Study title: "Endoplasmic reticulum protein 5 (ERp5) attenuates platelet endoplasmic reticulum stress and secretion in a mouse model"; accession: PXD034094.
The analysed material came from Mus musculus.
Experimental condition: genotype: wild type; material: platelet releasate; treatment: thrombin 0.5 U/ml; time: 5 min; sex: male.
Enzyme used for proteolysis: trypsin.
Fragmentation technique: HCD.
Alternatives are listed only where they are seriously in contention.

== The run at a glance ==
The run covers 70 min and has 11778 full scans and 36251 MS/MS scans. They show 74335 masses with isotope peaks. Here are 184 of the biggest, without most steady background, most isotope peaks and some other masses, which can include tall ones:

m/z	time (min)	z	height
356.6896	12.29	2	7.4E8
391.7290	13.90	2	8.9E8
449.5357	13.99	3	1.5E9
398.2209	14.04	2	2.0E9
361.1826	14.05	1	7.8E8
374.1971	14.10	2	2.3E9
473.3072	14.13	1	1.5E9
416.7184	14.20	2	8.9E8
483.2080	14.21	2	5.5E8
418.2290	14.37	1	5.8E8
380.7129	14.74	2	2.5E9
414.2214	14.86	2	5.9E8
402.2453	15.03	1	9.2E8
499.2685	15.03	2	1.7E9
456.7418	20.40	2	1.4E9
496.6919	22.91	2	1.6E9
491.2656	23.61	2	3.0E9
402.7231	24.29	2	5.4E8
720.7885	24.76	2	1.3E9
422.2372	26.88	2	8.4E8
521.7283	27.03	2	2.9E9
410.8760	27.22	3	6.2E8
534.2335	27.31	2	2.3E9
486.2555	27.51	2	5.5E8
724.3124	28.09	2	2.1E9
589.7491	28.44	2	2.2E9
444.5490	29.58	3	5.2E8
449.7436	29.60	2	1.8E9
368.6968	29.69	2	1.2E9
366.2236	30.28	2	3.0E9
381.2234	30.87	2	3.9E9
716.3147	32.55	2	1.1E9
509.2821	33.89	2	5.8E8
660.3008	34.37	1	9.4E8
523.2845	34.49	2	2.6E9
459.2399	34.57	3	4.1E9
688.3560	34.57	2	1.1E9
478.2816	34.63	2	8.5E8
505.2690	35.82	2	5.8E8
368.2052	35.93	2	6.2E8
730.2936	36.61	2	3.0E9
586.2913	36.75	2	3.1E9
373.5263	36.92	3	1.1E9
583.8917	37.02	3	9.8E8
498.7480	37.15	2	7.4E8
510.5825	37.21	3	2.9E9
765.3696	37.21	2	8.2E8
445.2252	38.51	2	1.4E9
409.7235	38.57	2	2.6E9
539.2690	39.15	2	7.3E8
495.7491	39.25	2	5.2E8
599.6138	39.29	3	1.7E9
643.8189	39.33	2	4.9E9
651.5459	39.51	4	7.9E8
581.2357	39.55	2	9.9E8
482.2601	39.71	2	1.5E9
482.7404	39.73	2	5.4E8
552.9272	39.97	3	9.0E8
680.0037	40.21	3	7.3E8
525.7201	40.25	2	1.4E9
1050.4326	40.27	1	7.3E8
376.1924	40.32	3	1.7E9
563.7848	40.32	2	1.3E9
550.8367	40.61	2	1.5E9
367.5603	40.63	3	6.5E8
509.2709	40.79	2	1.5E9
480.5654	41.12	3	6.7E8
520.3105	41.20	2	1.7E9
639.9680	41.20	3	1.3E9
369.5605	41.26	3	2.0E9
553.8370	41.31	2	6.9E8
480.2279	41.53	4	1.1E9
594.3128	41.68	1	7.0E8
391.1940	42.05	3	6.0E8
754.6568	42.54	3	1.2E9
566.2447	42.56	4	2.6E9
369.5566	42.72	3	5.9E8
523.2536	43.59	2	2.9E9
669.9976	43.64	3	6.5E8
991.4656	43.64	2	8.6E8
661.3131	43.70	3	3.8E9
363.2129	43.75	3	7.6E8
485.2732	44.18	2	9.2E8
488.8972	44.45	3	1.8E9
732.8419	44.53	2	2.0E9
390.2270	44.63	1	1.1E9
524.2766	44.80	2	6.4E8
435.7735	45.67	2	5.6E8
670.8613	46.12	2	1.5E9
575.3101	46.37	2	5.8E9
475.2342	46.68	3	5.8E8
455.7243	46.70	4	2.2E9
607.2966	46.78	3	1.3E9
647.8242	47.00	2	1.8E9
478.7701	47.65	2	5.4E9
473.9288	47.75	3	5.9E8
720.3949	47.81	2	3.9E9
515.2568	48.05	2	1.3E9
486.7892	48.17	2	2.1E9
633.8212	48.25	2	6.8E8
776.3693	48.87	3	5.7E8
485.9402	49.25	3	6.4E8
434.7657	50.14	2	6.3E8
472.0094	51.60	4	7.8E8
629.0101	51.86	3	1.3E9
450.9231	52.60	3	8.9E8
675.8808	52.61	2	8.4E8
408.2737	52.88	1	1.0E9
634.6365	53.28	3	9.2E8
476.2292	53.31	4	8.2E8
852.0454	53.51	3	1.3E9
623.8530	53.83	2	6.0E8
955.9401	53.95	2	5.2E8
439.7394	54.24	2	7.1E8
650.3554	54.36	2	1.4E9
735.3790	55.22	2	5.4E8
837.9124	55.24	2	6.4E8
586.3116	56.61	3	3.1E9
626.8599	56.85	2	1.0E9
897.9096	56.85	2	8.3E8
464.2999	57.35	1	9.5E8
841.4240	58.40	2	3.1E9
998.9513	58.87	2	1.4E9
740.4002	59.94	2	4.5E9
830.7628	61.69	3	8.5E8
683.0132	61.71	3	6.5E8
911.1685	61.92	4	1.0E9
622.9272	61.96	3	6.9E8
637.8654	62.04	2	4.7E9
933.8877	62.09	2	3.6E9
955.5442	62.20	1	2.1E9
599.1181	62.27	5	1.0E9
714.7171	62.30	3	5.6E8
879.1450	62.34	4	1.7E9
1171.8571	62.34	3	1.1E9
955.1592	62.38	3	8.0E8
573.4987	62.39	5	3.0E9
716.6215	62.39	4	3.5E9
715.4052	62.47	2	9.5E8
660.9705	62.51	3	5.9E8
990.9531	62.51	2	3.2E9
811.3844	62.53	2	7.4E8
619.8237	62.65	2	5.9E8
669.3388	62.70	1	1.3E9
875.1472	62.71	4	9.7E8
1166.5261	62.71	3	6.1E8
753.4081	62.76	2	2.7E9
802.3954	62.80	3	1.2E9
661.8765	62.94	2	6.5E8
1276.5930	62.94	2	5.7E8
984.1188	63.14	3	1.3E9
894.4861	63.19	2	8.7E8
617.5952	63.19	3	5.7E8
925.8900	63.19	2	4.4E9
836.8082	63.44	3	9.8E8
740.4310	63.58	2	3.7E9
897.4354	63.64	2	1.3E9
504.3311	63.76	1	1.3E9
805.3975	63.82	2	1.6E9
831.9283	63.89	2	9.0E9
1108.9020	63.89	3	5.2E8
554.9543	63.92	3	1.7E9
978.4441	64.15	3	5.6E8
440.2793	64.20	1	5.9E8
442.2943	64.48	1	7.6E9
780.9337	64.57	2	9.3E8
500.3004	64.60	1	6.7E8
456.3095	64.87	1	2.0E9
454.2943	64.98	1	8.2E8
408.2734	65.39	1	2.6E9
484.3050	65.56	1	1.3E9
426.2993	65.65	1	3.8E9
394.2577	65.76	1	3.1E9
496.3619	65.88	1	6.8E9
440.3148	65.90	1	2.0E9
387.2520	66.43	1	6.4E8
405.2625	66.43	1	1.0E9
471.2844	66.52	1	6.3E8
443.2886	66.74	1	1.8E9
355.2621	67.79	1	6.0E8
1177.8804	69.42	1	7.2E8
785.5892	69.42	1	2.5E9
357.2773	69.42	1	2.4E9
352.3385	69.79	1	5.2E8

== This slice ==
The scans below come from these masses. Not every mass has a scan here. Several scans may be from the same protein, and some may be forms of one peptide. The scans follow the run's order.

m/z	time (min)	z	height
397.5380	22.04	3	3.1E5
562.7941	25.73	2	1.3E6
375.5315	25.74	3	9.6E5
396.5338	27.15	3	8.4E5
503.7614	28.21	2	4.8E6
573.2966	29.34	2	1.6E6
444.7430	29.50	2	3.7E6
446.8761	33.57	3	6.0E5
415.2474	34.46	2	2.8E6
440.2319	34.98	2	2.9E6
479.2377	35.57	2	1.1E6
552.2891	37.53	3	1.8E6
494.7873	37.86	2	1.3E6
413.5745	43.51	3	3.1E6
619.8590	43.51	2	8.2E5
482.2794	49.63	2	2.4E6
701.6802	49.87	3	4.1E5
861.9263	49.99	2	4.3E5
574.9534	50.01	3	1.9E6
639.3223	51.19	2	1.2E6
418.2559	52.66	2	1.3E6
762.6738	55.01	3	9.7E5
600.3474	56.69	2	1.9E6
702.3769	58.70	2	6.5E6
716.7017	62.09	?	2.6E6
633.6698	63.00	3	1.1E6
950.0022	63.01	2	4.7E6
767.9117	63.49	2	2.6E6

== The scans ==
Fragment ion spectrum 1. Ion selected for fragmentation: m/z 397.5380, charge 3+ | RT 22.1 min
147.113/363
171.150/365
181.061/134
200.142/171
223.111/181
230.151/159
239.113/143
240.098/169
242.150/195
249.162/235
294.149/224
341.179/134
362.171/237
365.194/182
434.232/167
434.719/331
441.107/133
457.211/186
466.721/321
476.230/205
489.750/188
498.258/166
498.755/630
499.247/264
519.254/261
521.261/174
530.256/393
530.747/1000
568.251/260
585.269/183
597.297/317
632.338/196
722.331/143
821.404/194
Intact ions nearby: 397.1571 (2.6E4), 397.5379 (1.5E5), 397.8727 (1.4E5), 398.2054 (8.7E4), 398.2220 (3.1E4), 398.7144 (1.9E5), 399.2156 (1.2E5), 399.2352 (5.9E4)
Top hit: LQQVHQYM[+15.9949]K, probability 0.99
What each peak is: 147.113 y1 | 294.149 y2 | 457.211 y3 | 585.269 y4 | 722.331 y5 | 821.404 y6 | 242.150 b2 | 230.151 y2-CH4SO | 568.251 y4-NH3 | 466.721 y7-NH3^2 | 530.747 y8-NH3^2 | 365.194 internal QVH

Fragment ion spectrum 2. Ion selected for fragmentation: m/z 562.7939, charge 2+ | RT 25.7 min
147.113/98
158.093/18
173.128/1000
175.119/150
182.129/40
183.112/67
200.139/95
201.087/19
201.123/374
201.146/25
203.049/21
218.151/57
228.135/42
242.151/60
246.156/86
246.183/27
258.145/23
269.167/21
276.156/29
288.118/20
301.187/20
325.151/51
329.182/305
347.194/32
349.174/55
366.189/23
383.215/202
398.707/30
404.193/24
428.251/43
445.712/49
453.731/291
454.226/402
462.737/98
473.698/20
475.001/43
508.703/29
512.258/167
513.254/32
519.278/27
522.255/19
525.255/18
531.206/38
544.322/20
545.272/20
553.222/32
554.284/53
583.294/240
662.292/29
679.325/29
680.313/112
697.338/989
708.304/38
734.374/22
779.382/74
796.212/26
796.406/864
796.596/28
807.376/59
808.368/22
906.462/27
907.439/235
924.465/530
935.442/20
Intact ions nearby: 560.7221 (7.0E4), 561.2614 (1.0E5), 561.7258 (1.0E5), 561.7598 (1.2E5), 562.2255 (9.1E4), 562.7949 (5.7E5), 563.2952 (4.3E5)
Top hit: SLQVNAEHAR, probability 0.99
What each peak is: 175.119 y1 | 246.156 y2 | 383.215 y3 | 512.258 y4 | 583.294 y5 | 697.338 y6 | 349.174 y6^2 | 796.406 y7 | 398.707 y7^2 | 924.465 y8 | 462.737 y8^2 | 519.278 y9^2 | 201.123 b2 | 329.182 b3 | 428.251 b4 | 158.093 y1-NH3 | 366.189 y3-NH3 | 679.325 y6-H2O | 680.313 y6-NH3 | 779.382 y7-NH3 | 906.462 y8-H2O | 907.439 y8-NH3 | 453.731 y8-H2O^2 | 454.226 y8-NH3^2 | 183.112 b2-H2O | 173.128 a2 | 301.187 a3 | 554.284 precursor-NH3^2 | 200.139 internal QV-CO | 201.087 internal AE | 228.135 internal QV | 242.151 internal LQ

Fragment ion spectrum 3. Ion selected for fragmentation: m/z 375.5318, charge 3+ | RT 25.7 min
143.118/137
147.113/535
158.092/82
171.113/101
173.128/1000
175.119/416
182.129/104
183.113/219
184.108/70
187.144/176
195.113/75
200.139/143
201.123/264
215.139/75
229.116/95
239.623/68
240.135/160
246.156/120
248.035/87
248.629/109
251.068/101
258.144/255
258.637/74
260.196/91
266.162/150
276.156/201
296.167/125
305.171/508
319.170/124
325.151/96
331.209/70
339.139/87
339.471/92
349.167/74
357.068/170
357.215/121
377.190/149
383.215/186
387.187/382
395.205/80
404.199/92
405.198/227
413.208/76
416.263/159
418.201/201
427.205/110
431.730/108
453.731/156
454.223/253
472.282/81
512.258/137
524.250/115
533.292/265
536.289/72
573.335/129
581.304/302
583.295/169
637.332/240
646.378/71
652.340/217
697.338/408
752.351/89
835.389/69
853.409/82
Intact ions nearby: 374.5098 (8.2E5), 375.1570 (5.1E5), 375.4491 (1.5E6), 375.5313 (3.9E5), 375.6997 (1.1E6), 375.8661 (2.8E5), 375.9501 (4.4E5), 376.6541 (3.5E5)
The same neutral mass as scan 2, at another charge and at about the same time. Shared peaks include scan 2's b2, y1, y2, y3, y4, y5 and y6.
Top hit: SLQVNAEHAR, probability 0.99
What each peak is: 175.119 y1 | 246.156 y2 | 383.215 y3 | 512.258 y4 | 583.295 y5 | 697.338 y6 | 201.123 b2 | 158.092 y1-NH3 | 453.731 y8-H2O^2 | 454.223 y8-NH3^2 | 183.113 b2-H2O | 173.128 a2

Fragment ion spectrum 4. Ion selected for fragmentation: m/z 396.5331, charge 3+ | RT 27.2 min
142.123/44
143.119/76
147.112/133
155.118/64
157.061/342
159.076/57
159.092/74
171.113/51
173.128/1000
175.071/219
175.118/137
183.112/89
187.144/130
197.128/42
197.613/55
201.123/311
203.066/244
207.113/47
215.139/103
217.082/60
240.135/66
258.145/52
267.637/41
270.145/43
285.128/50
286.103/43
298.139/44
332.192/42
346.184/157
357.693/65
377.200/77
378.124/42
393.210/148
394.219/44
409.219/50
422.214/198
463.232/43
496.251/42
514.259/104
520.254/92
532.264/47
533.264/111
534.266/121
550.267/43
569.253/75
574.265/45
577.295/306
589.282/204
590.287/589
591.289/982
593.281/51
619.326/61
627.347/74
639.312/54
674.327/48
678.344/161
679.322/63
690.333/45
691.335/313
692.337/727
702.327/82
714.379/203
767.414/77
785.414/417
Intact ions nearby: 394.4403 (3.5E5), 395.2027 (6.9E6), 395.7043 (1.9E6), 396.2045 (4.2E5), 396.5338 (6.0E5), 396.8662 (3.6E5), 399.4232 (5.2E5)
Top hit: SDTVASLHTEK, probability 0.99
What each peak is: 147.112 y1 | 377.200 y3 | 514.259 y4 | 627.347 y5 | 714.379 y6 | 357.693 y6^2 | 785.414 y7 | 393.210 y7^2 | 203.066 b2 | 674.327 b7 | 258.145 y2-H2O | 496.251 y4-H2O | 767.414 y7-H2O | 286.103 b3-H2O | 175.071 a2 | 409.219 internal ASLH
Another precursor seems to contribute: VTGWGNR, charge 2, m/z 395.20; its peaks: 175.118 y1 | 201.123 b2 | 346.184 y3 | 532.264 y4 | 589.282 y5 | 690.333 y6

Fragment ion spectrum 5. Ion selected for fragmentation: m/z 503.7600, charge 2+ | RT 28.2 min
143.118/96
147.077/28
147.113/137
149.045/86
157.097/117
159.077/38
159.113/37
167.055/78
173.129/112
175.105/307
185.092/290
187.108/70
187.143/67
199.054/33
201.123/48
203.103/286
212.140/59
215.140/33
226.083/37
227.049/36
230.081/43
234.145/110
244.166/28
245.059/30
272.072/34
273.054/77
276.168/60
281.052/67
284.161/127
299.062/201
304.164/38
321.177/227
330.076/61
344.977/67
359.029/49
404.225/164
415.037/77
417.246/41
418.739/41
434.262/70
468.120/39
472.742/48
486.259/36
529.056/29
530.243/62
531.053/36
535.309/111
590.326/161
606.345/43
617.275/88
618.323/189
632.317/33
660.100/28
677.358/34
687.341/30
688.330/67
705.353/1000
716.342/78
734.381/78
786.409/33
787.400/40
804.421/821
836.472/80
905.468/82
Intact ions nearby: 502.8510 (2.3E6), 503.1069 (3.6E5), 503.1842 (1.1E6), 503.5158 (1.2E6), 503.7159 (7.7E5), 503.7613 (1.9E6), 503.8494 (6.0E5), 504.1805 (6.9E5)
Top hit: TTVSNSLER, probability 0.99
What each peak is: 304.164 y2 | 417.246 y3 | 618.323 y5 | 705.353 y6 | 804.421 y7 | 905.468 y8 | 203.103 b2 | 687.341 y6-H2O | 688.330 y6-NH3 | 786.409 y7-H2O | 787.400 y7-NH3 | 185.092 b2-H2O | 284.161 b3-H2O | 175.105 a2 | 159.113 internal VS-CO | 173.129 internal TV-CO | 187.108 internal VS | 201.123 internal TV

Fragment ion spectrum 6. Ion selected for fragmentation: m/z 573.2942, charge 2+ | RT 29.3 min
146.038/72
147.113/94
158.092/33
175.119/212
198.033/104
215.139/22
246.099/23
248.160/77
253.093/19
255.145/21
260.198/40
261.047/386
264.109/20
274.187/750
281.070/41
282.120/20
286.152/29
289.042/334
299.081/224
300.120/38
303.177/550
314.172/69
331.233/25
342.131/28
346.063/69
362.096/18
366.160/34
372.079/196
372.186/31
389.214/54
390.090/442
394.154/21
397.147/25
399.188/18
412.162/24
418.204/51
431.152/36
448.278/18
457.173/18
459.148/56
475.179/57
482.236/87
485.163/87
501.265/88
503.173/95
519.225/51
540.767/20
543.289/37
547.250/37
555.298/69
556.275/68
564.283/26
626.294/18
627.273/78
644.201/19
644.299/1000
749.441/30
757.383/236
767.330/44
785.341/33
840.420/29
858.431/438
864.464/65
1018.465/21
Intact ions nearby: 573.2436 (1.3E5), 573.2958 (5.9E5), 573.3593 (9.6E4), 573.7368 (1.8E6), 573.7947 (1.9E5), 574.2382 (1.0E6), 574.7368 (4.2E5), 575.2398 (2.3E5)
Top hit: GSHDSTISLTK, probability 0.90
What each peak is: 147.113 y1 | 248.160 y2 | 448.278 y4 | 749.441 y7 | 864.464 y8 | 501.265 y9^2 | 282.120 b3 | 397.147 b4 | 785.341 b8 | 264.109 b3-H2O | 767.330 b8-H2O | 564.283 precursor-H2O^2

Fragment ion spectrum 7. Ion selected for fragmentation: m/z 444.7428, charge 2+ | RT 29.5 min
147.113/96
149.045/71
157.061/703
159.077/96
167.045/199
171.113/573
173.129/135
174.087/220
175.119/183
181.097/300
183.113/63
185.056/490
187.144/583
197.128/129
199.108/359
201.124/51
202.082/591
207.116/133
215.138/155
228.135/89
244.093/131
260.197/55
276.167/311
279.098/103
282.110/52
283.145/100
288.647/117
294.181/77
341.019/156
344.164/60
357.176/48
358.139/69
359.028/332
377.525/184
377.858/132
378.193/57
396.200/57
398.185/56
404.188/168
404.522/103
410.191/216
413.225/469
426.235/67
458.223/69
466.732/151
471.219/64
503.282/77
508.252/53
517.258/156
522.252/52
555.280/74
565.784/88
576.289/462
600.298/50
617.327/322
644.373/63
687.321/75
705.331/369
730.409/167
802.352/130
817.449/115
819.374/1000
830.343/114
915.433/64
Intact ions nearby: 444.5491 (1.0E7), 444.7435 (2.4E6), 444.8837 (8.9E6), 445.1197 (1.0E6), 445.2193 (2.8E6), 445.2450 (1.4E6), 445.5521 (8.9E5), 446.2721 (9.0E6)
Top hit: ASLNNEIK, probability 0.90
What each peak is: 147.113 y1 | 260.197 y2 | 503.282 y4 | 617.327 y5 | 730.409 y6 | 817.449 y7 | 159.077 b2 | 600.298 y5-NH3
Another precursor seems to contribute: SNPTLNEYHTR, charge 3, m/z 444.55; its peaks: 175.119 y1 | 202.082 b2 | 276.167 y2 | 413.225 y3 | 576.289 y4 | 705.331 y5 | 819.374 y6

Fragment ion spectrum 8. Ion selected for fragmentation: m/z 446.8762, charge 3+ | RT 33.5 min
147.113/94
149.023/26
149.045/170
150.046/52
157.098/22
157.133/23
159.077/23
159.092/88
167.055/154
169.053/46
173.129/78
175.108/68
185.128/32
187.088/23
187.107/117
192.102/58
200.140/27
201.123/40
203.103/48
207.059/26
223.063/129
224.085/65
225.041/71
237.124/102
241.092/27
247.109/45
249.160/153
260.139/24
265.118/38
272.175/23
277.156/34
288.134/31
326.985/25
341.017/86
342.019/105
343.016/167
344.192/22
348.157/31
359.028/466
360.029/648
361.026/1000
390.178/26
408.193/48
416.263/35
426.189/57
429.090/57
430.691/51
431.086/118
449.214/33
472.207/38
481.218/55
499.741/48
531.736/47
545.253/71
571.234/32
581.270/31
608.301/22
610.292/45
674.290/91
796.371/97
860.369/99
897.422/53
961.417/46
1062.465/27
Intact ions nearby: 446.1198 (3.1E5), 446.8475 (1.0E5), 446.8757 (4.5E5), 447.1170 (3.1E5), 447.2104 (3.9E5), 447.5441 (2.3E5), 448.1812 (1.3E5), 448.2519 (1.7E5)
Top hit: IYTTWEHNM[+15.9949]K, probability 0.99
What each peak is: 147.113 y1 | 408.193 y3 | 545.253 y4 | 674.290 y5 | 860.369 y6 | 430.691 y6^2 | 961.417 y7 | 481.218 y7^2 | 1062.465 y8 | 531.736 y8^2 | 277.156 b2 | 344.192 y3-CH4SO | 390.178 y3-H2O | 610.292 y5-CH4SO | 796.371 y6-CH4SO | 897.422 y7-CH4SO | 449.214 y7-CH4SO^2 | 472.207 y7-H2O^2 | 499.741 y8-CH4SO^2 | 249.160 a2 | 159.092 imm(W)

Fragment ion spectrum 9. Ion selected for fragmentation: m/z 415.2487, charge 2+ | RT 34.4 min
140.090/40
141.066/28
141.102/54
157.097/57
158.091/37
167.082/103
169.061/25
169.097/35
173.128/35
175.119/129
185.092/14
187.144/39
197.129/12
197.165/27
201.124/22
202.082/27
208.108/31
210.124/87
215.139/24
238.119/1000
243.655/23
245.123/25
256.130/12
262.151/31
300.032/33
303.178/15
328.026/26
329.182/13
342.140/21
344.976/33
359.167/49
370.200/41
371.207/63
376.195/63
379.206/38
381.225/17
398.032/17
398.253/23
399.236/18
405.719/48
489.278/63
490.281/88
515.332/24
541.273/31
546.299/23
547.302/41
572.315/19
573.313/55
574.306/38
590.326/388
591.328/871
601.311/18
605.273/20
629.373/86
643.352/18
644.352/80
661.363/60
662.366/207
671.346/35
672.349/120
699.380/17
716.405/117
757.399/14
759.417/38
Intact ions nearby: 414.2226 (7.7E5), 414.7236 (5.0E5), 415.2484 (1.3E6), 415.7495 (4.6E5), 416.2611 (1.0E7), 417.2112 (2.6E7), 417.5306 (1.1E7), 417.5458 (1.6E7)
Top hit: LSNVLQR, probability 0.85; something unlisted, probability 0.15
What each peak is: 175.119 y1 | 303.178 y2 | 515.332 y4 | 629.373 y5 | 716.405 y6 | 201.124 b2 | 158.091 y1-NH3 | 398.253 y3-H2O | 399.236 y3-NH3 | 699.380 y6-NH3 | 173.128 a2

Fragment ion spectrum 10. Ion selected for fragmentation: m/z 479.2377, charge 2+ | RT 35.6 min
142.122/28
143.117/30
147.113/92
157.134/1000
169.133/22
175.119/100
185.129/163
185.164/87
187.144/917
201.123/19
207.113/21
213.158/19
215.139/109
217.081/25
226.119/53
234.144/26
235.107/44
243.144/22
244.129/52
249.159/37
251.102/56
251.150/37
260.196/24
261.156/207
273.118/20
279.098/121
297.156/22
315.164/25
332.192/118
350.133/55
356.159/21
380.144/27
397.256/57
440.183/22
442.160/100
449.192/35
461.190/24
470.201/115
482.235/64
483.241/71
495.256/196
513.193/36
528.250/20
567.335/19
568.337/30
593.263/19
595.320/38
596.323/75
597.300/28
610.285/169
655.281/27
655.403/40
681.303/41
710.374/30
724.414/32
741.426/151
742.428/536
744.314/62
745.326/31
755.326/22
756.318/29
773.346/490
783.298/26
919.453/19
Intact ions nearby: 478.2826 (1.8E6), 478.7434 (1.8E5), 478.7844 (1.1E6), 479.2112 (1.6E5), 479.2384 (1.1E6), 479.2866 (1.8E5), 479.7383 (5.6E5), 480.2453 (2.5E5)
Top hit: AIYDYANK, probability 0.99
What each peak is: 147.113 y1 | 261.156 y2 | 332.192 y3 | 495.256 y4 | 610.285 y5 | 773.346 y6 | 185.129 b2 | 243.144 y2-H2O | 244.129 y2-NH3 | 315.164 y3-NH3 | 593.263 y5-NH3 | 756.318 y6-NH3 | 157.134 a2 | 207.113 internal YA-CO | 235.107 internal YA | 251.102 internal YD-CO | 279.098 internal YD | 350.133 internal DYA | 442.160 internal YDY

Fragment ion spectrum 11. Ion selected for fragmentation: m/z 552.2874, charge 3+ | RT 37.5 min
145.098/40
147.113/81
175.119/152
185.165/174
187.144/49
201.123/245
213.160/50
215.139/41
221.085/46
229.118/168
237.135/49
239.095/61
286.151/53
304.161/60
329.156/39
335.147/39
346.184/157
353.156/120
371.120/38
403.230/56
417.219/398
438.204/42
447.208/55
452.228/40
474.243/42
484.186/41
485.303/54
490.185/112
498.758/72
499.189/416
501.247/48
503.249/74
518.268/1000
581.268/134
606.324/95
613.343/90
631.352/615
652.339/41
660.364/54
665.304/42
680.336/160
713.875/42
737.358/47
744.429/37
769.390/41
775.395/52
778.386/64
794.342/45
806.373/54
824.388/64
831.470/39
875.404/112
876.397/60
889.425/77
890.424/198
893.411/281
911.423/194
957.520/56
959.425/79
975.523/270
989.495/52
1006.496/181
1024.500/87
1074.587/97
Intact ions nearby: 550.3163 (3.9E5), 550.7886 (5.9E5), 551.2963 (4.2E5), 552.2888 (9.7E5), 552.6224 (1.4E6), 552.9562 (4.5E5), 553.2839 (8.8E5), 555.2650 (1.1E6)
Top hit: VESQHVGSSILTANGR, probability 0.99
What each peak is: 175.119 y1 | 346.184 y3 | 417.219 y4 | 518.268 y5 | 631.352 y6 | 744.429 y7 | 831.470 y8 | 975.523 y10 | 1074.587 y11 | 606.324 y12^2 | 713.875 y14^2 | 778.386 y15^2 | 229.118 b2 | 581.268 b5 | 680.336 b6 | 737.358 b7 | 824.388 b8 | 911.423 b9 | 1024.500 b10 | 329.156 y3-NH3 | 501.247 y5-NH3 | 613.343 y6-H2O | 957.520 y10-H2O | 769.390 y15-H2O^2 | 806.373 b8-H2O | 893.411 b9-H2O | 447.208 b9-H2O^2 | 1006.496 b10-H2O | 201.123 a2 | 652.339 a6 | 187.144 internal LT-CO | 215.139 internal LT | 237.135 internal HV | 335.147 internal SQH-H2O | 353.156 internal SQH | 452.228 internal SQHV

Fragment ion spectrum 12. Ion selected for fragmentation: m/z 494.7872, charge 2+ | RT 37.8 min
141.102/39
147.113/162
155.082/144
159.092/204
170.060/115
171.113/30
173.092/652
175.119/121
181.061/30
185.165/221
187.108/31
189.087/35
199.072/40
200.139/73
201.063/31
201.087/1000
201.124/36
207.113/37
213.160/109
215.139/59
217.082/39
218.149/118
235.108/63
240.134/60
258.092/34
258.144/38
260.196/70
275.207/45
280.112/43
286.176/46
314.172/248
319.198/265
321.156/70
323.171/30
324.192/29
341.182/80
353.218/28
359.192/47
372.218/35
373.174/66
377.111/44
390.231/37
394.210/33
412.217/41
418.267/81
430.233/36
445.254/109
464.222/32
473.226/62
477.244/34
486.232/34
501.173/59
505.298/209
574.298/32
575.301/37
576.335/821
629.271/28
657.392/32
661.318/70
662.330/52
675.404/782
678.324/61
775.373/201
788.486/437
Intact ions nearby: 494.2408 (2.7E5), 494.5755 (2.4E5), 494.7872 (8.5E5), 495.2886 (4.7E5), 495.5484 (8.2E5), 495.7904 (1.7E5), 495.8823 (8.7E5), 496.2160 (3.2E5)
Top hit: AEIVASVTAK, probability 0.99
What each peak is: 147.113 y1 | 218.149 y2 | 319.198 y3 | 418.267 y4 | 505.298 y5 | 576.335 y6 | 675.404 y7 | 788.486 y8 | 201.087 b2 | 314.172 b3 | 200.139 y2-H2O | 201.124 y2-NH3 | 657.392 y7-H2O | 173.092 a2 | 286.176 a3 | 171.113 internal VA | 185.165 internal IV-CO | 187.108 internal SV | 213.160 internal IV | 240.134 internal VAS-H2O | 258.144 internal VAS | 359.192 internal ASVT

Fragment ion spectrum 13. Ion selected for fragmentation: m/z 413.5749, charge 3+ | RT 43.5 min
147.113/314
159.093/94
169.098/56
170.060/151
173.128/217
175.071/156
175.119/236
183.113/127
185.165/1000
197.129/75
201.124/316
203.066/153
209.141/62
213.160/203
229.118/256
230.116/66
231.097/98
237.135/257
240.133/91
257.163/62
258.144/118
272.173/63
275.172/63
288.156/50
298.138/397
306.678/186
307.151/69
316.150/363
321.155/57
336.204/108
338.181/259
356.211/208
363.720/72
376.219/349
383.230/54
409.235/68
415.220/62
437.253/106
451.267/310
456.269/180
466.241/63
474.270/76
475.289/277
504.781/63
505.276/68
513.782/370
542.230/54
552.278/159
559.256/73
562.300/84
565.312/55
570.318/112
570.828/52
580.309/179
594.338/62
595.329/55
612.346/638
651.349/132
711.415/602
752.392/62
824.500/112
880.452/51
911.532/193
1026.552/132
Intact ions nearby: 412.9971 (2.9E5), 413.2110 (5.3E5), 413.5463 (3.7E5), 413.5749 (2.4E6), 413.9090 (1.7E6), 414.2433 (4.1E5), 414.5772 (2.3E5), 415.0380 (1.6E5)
Top hit: VLDSIVHVTQK, probability 0.99
What each peak is: 147.113 y1 | 275.172 y2 | 376.219 y3 | 475.289 y4 | 612.346 y5 | 306.678 y5^2 | 711.415 y6 | 356.211 y6^2 | 824.500 y7 | 911.532 y8 | 456.269 y8^2 | 1026.552 y9 | 513.782 y9^2 | 213.160 b2 | 415.220 b4 | 257.163 y2-H2O | 258.144 y2-NH3 | 594.338 y5-H2O | 504.781 y9-H2O^2 | 185.165 a2 | 173.128 internal SI-CO | 175.071 internal DS-CO | 183.113 internal SI-H2O | 201.124 internal SI | 203.066 internal DS | 209.141 internal VH-CO | 229.118 internal LD | 237.135 internal VH | 298.138 internal LDS-H2O | 316.150 internal LDS | 336.204 internal VHV | 338.181 internal HVT | 437.253 internal SIVH | 466.241 internal HVTQ

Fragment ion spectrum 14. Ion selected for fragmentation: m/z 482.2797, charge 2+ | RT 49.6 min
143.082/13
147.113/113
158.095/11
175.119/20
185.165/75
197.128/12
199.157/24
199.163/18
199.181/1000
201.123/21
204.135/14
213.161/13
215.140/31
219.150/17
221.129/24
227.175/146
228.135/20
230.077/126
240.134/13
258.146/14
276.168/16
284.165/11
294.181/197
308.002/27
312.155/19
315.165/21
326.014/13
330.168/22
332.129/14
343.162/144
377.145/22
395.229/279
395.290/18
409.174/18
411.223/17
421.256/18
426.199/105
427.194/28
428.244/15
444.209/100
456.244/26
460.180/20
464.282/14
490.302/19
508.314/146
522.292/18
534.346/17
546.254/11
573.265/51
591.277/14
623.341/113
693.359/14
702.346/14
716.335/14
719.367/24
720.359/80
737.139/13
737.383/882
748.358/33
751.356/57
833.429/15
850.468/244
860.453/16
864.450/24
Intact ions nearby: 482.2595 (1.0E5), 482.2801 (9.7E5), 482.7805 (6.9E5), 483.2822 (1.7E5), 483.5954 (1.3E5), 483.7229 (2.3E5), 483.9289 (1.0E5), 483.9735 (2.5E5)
Top hit: LINDITFK, probability 0.99
What each peak is: 147.113 y1 | 294.181 y2 | 395.229 y3 | 508.314 y4 | 623.341 y5 | 737.383 y6 | 850.468 y7 | 227.175 b2 | 456.244 b4 | 276.168 y2-H2O | 490.302 y4-H2O | 719.367 y6-H2O | 720.359 y6-NH3 | 199.181 a2 | 197.128 internal IT-H2O | 215.140 internal IT | 228.135 internal IN | 230.077 internal ND | 312.155 internal DIT-H2O | 330.168 internal DIT | 343.162 internal IND | 444.209 internal NDIT

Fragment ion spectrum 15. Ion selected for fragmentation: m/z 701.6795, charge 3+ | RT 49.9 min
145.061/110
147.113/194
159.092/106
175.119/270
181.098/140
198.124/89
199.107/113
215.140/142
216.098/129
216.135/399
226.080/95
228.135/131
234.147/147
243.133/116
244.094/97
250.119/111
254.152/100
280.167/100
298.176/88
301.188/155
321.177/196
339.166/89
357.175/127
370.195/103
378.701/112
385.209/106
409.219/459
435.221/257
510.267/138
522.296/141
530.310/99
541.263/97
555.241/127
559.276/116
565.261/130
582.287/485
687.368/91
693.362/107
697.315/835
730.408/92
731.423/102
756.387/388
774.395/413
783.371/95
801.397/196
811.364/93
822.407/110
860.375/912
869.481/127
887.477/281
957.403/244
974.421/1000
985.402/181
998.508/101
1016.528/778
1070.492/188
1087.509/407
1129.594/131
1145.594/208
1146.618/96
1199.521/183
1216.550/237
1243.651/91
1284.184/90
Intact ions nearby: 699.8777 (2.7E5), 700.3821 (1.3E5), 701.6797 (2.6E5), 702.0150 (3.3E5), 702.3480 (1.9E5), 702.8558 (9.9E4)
Top hit: SKPTVSSSIELNYDFNSSK, probability 0.99
What each peak is: 147.113 y1 | 234.147 y2 | 321.177 y3 | 435.221 y4 | 582.287 y5 | 697.315 y6 | 860.375 y7 | 974.421 y8 | 1087.509 y9 | 1216.550 y10 | 216.135 b2 | 687.368 b7 | 774.395 b8 | 887.477 b9 | 1016.528 b10 | 1129.594 b11 | 1243.651 b12 | 565.261 y5-NH3 | 957.403 y8-NH3 | 1070.492 y9-NH3 | 1199.521 y10-NH3 | 198.124 b2-H2O | 199.107 b2-NH3 | 756.387 b8-H2O | 378.701 b8-H2O^2 | 869.481 b9-H2O | 998.508 b10-H2O | 215.140 internal IE-CO | 228.135 internal LN | 243.133 internal IE | 280.167 internal PTV-H2O | 298.176 internal PTV | 339.166 internal ELN-H2O | 357.175 internal ELN | 385.209 internal PTVS | 559.276 internal PTVSSS

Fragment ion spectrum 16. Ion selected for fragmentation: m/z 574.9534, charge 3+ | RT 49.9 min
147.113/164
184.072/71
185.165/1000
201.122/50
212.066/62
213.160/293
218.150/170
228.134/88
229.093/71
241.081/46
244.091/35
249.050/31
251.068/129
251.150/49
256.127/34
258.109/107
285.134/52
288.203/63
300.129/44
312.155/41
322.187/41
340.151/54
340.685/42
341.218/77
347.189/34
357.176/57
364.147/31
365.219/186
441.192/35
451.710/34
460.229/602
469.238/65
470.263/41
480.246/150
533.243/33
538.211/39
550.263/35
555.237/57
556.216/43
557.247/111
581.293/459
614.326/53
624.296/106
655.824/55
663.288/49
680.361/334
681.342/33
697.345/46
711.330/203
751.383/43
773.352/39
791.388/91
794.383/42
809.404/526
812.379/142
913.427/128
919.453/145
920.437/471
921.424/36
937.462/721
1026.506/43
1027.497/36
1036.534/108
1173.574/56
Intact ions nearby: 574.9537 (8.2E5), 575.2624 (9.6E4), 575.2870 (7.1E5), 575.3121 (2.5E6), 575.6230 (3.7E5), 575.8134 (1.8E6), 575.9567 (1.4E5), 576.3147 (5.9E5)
Top hit: NNALHFLTTSYNEAK, probability 0.99
What each peak is: 147.113 y1 | 218.150 y2 | 347.189 y3 | 624.296 y5 | 711.330 y6 | 812.379 y7 | 913.427 y8 | 1026.506 y9 | 1173.574 y10 | 655.824 y11^2 | 229.093 b2 | 300.129 b3 | 550.263 b5 | 697.345 b6 | 201.122 y2-NH3 | 212.066 b2-NH3 | 533.243 b5-NH3
Another precursor seems to contribute: LVQEVTDFAK, charge 2, m/z 575.31; its peaks: 213.160 b2 | 341.218 b3 | 365.219 y3 | 470.263 b4 | 480.246 y4 | 581.293 y5 | 680.361 y6 | 809.404 y7 | 937.462 y8 | 1036.534 y9

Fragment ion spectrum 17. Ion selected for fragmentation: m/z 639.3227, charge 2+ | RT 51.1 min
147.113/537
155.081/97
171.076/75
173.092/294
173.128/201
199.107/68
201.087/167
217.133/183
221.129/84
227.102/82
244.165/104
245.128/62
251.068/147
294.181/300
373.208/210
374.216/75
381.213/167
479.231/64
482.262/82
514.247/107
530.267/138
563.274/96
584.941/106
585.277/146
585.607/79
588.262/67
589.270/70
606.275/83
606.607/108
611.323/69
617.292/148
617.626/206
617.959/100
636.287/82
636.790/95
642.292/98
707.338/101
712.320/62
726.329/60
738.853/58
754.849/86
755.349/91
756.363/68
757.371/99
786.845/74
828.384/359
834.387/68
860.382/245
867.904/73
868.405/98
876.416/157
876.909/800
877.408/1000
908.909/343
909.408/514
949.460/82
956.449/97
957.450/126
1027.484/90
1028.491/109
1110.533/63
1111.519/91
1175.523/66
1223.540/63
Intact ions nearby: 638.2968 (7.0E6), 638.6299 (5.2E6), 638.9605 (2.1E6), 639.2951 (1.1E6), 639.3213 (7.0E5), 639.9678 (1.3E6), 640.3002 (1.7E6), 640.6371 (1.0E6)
Top hit: no reliable match

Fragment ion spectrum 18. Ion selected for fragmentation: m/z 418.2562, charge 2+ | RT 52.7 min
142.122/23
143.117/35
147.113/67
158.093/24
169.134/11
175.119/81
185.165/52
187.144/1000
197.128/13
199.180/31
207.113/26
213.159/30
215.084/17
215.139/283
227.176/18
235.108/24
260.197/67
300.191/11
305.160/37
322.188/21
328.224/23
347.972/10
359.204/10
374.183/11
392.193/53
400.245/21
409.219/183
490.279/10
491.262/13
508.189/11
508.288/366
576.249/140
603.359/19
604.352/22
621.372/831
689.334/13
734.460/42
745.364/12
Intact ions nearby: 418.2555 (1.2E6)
Top hit: TLLVSFR, probability 0.99
What each peak is: 175.119 y1 | 322.188 y2 | 409.219 y3 | 508.288 y4 | 621.372 y5 | 734.460 y6 | 215.139 b2 | 328.224 b3 | 158.093 y1-NH3 | 305.160 y2-NH3 | 392.193 y3-NH3 | 490.279 y4-H2O | 491.262 y4-NH3 | 603.359 y5-H2O | 604.352 y5-NH3 | 197.128 b2-H2O | 187.144 a2 | 185.165 internal LV-CO | 199.180 internal LL-CO | 207.113 internal SF-CO | 213.159 internal LV | 227.176 internal LL | 235.108 internal SF | 300.191 internal LVS

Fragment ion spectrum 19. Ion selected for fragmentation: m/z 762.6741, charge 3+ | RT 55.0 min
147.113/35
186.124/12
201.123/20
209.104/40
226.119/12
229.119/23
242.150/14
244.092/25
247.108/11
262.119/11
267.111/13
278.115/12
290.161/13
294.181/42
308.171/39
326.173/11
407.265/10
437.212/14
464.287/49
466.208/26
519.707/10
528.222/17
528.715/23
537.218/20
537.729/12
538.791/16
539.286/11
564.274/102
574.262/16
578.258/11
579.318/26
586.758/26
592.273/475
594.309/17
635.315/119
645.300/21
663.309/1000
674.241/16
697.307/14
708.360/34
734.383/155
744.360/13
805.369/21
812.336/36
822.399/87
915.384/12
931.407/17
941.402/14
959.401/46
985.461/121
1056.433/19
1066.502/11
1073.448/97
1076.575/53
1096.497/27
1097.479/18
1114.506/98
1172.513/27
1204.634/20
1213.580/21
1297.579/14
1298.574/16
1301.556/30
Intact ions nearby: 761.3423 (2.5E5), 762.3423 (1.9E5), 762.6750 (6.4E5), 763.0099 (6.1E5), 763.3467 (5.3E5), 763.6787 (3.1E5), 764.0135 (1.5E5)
Top hit: GTLQHC[+57.0215]DFNVEYNEDGLFK, probability 0.99
What each peak is: 147.113 y1 | 294.181 y2 | 407.265 y3 | 464.287 y4 | 579.318 y5 | 290.161 y5^2 | 708.360 y6 | 822.399 y7 | 985.461 y8 | 1114.506 y9 | 1213.580 y10 | 697.307 b6 | 812.336 b7 | 959.401 b8 | 1073.448 b9 | 1172.513 b10 | 586.758 b10^2 | 1301.556 b11 | 805.369 y7-NH3 | 1096.497 y9-H2O | 1097.479 y9-NH3 | 941.402 b8-H2O | 528.222 b9-H2O^2 | 528.715 b9-NH3^2 | 931.407 a8

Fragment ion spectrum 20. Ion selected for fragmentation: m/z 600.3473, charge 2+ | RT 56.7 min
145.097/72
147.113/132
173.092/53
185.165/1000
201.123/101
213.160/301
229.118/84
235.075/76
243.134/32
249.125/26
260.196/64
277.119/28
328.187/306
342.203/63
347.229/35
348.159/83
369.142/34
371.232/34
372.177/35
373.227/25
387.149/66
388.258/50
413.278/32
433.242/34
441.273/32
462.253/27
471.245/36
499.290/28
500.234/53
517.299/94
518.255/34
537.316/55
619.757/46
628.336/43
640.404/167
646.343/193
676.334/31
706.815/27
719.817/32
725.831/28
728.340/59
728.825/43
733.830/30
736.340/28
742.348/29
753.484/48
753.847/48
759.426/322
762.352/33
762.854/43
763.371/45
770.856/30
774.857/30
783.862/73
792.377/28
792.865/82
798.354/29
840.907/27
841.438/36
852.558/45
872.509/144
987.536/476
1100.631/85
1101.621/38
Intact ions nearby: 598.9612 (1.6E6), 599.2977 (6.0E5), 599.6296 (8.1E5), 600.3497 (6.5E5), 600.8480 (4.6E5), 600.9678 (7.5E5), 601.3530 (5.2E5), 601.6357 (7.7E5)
Top hit: VLDIIEEQIK, probability 0.99
What each peak is: 147.113 y1 | 260.196 y2 | 388.258 y3 | 517.299 y4 | 646.343 y5 | 759.426 y6 | 872.509 y7 | 987.536 y8 | 1100.631 y9 | 213.160 b2 | 328.187 b3 | 441.273 b4 | 371.232 y3-NH3 | 499.290 y4-H2O | 628.336 y5-H2O | 185.165 a2 | 413.278 a4 | 201.123 internal LD-CO | 229.118 internal LD | 243.134 internal IE | 342.203 internal LDI | 369.142 internal EEQ-H2O | 372.177 internal IEE | 387.149 internal EEQ | 471.245 internal DIIE | 500.234 internal IEEQ

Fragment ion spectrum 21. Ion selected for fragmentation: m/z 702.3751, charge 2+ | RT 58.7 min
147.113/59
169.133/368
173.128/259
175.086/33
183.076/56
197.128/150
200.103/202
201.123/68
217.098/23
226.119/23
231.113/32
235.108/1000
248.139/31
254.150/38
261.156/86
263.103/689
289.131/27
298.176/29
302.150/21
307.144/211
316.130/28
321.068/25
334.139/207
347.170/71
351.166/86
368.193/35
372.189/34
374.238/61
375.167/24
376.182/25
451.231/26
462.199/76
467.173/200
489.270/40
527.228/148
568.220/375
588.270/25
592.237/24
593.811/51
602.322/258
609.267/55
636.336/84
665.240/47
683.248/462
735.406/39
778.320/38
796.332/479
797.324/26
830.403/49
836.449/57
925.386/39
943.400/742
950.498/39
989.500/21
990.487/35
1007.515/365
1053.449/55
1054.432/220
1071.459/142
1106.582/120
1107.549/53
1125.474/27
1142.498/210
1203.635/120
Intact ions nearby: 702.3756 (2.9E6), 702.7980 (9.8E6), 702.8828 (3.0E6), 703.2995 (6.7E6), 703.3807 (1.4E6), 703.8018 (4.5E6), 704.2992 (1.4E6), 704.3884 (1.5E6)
Top hit: SLPVGNTVFDLNK, probability 0.90
What each peak is: 147.113 y1 | 261.156 y2 | 374.238 y3 | 489.270 y4 | 636.336 y5 | 735.406 y6 | 836.449 y7 | 950.498 y8 | 1007.515 y9 | 1106.582 y10 | 1203.635 y11 | 602.322 y11^2 | 201.123 b2 | 298.176 b3 | 989.500 y9-H2O | 990.487 y9-NH3 | 593.811 y11-NH3^2 | 173.128 a2 | 254.150 internal PVG | 368.193 internal PVGN | 372.189 internal VGNT

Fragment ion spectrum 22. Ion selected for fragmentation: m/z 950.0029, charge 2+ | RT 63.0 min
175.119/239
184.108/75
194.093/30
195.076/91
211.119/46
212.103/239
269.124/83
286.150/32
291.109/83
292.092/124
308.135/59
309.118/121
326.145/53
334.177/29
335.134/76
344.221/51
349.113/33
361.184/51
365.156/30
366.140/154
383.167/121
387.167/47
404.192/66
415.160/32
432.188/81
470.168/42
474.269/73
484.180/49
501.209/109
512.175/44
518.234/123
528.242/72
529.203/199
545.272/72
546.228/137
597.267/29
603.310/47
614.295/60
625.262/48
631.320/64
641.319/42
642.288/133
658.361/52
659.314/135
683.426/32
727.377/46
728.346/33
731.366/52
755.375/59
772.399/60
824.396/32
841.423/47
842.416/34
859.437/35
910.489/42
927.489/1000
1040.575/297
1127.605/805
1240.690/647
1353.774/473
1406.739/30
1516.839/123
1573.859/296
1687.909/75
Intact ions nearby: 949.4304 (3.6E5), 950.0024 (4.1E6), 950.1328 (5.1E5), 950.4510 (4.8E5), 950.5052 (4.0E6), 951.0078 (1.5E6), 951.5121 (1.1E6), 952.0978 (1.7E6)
Top hit: NPNGYLLSLPVQELADR, probability 0.99
What each peak is: 175.119 y1 | 361.184 y3 | 474.269 y4 | 603.310 y5 | 731.366 y6 | 927.489 y8 | 1040.575 y9 | 1127.605 y10 | 1240.690 y11 | 1353.774 y12 | 1516.839 y13 | 1573.859 y14 | 1687.909 y15 | 212.103 b2 | 326.145 b3 | 383.167 b4 | 546.228 b5 | 659.314 b6 | 772.399 b7 | 859.437 b8 | 194.093 b2-H2O | 195.076 b2-NH3 | 308.135 b3-H2O | 309.118 b3-NH3 | 365.156 b4-H2O | 366.140 b4-NH3 | 529.203 b5-NH3 | 642.288 b6-NH3 | 755.375 b7-NH3 | 841.423 b8-H2O | 184.108 a2 | 518.234 a5 | 631.320 a6 | 269.124 internal PNG | 334.177 internal GYL | 335.134 internal NGY | 432.188 internal PNGY | 545.272 internal PNGYL

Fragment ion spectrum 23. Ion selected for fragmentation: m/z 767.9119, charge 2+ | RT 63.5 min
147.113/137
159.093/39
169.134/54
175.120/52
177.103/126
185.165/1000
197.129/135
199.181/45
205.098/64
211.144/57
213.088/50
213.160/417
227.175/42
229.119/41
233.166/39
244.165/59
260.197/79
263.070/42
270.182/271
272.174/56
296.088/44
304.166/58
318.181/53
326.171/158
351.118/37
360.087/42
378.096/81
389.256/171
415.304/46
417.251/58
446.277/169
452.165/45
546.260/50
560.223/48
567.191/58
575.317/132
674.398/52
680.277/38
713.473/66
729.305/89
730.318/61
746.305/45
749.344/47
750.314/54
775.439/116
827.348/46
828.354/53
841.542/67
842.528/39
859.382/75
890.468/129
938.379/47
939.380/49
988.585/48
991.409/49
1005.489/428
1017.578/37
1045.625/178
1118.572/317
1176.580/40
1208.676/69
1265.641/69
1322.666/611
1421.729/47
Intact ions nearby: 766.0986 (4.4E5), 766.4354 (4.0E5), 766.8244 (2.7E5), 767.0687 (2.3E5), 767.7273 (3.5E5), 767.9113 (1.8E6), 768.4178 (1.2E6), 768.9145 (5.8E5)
Top hit: LVGFIDDTVEWLK, probability 0.99
What each peak is: 147.113 y1 | 260.197 y2 | 446.277 y3 | 575.317 y4 | 775.439 y6 | 890.468 y7 | 1005.489 y8 | 1118.572 y9 | 1265.641 y10 | 1322.666 y11 | 1421.729 y12 | 213.160 b2 | 270.182 b3 | 417.251 b4 | 185.165 a2 | 389.256 a4 | 177.103 internal GF-CO | 205.098 internal GF | 229.119 internal ID | 304.166 internal VGF | 318.181 internal GFI | 159.093 imm(W)

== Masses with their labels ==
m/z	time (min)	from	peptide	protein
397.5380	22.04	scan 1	LQQVHQYM[+15.9949]K	Apob
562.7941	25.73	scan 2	SLQVNAEHAR	Apob
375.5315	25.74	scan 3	SLQVNAEHAR	Apob
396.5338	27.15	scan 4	SDTVASLHTEK	Apob
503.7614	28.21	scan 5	TTVSNSLER	Apob
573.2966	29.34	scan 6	GSHDSTISLTK	Apob
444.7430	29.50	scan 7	ASLNNEIK	Apob
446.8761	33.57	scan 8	IYTTWEHNM[+15.9949]K	Apob
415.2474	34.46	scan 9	LSNVLQR	Apob
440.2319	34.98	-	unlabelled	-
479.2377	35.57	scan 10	AIYDYANK	Apob
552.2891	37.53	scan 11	VESQHVGSSILTANGR	Apob
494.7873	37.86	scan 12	AEIVASVTAK	Apob
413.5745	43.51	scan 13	VLDSIVHVTQK	Apob
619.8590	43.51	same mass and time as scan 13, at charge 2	VLDSIVHVTQK	Apob
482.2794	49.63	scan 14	LINDITFK	Apob
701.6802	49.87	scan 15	SKPTVSSSIELNYDFNSSK	Apob
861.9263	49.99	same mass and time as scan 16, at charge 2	NNALHFLTTSYNEAK	Apob
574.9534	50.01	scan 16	NNALHFLTTSYNEAK	Apob
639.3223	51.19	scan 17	unlabelled	-
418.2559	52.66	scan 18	TLLVSFR	Apob
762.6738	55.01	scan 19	GTLQHC[+57.0215]DFNVEYNEDGLFK	Apob
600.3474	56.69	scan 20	VLDIIEEQIK	Apob
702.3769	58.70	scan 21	SLPVGNTVFDLNK	Apob
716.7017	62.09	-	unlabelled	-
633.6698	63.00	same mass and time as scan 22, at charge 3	NPNGYLLSLPVQELADR	Apob
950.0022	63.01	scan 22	NPNGYLLSLPVQELADR	Apob
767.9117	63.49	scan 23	LVGFIDDTVEWLK	Apob

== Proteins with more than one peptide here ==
- Scans 1, 2, 3, 4, 5, 6, 7, 8, 9, 10, 11, 12, 13, 14, 15, 16, 18, 19, 20, 21, 22 and 23: 21 peptides of Apolipoprotein B-100 (Apob, E9Q414). These scans cover residues 2376-2382, 2392-2404, 2474-2482, 2781-2790, 2848-2858, 2898-2905, 2986-3001, 3207-3221, 3403-3413, 3445-3463, 3554-3563, 3703-3719, 3795-3807, 3912-3930, 4045-4052, 4065-4074, 4115-4125, 4195-4202, 4250-4259, 4314-4322 and 4353-4359 of its 4505 residues.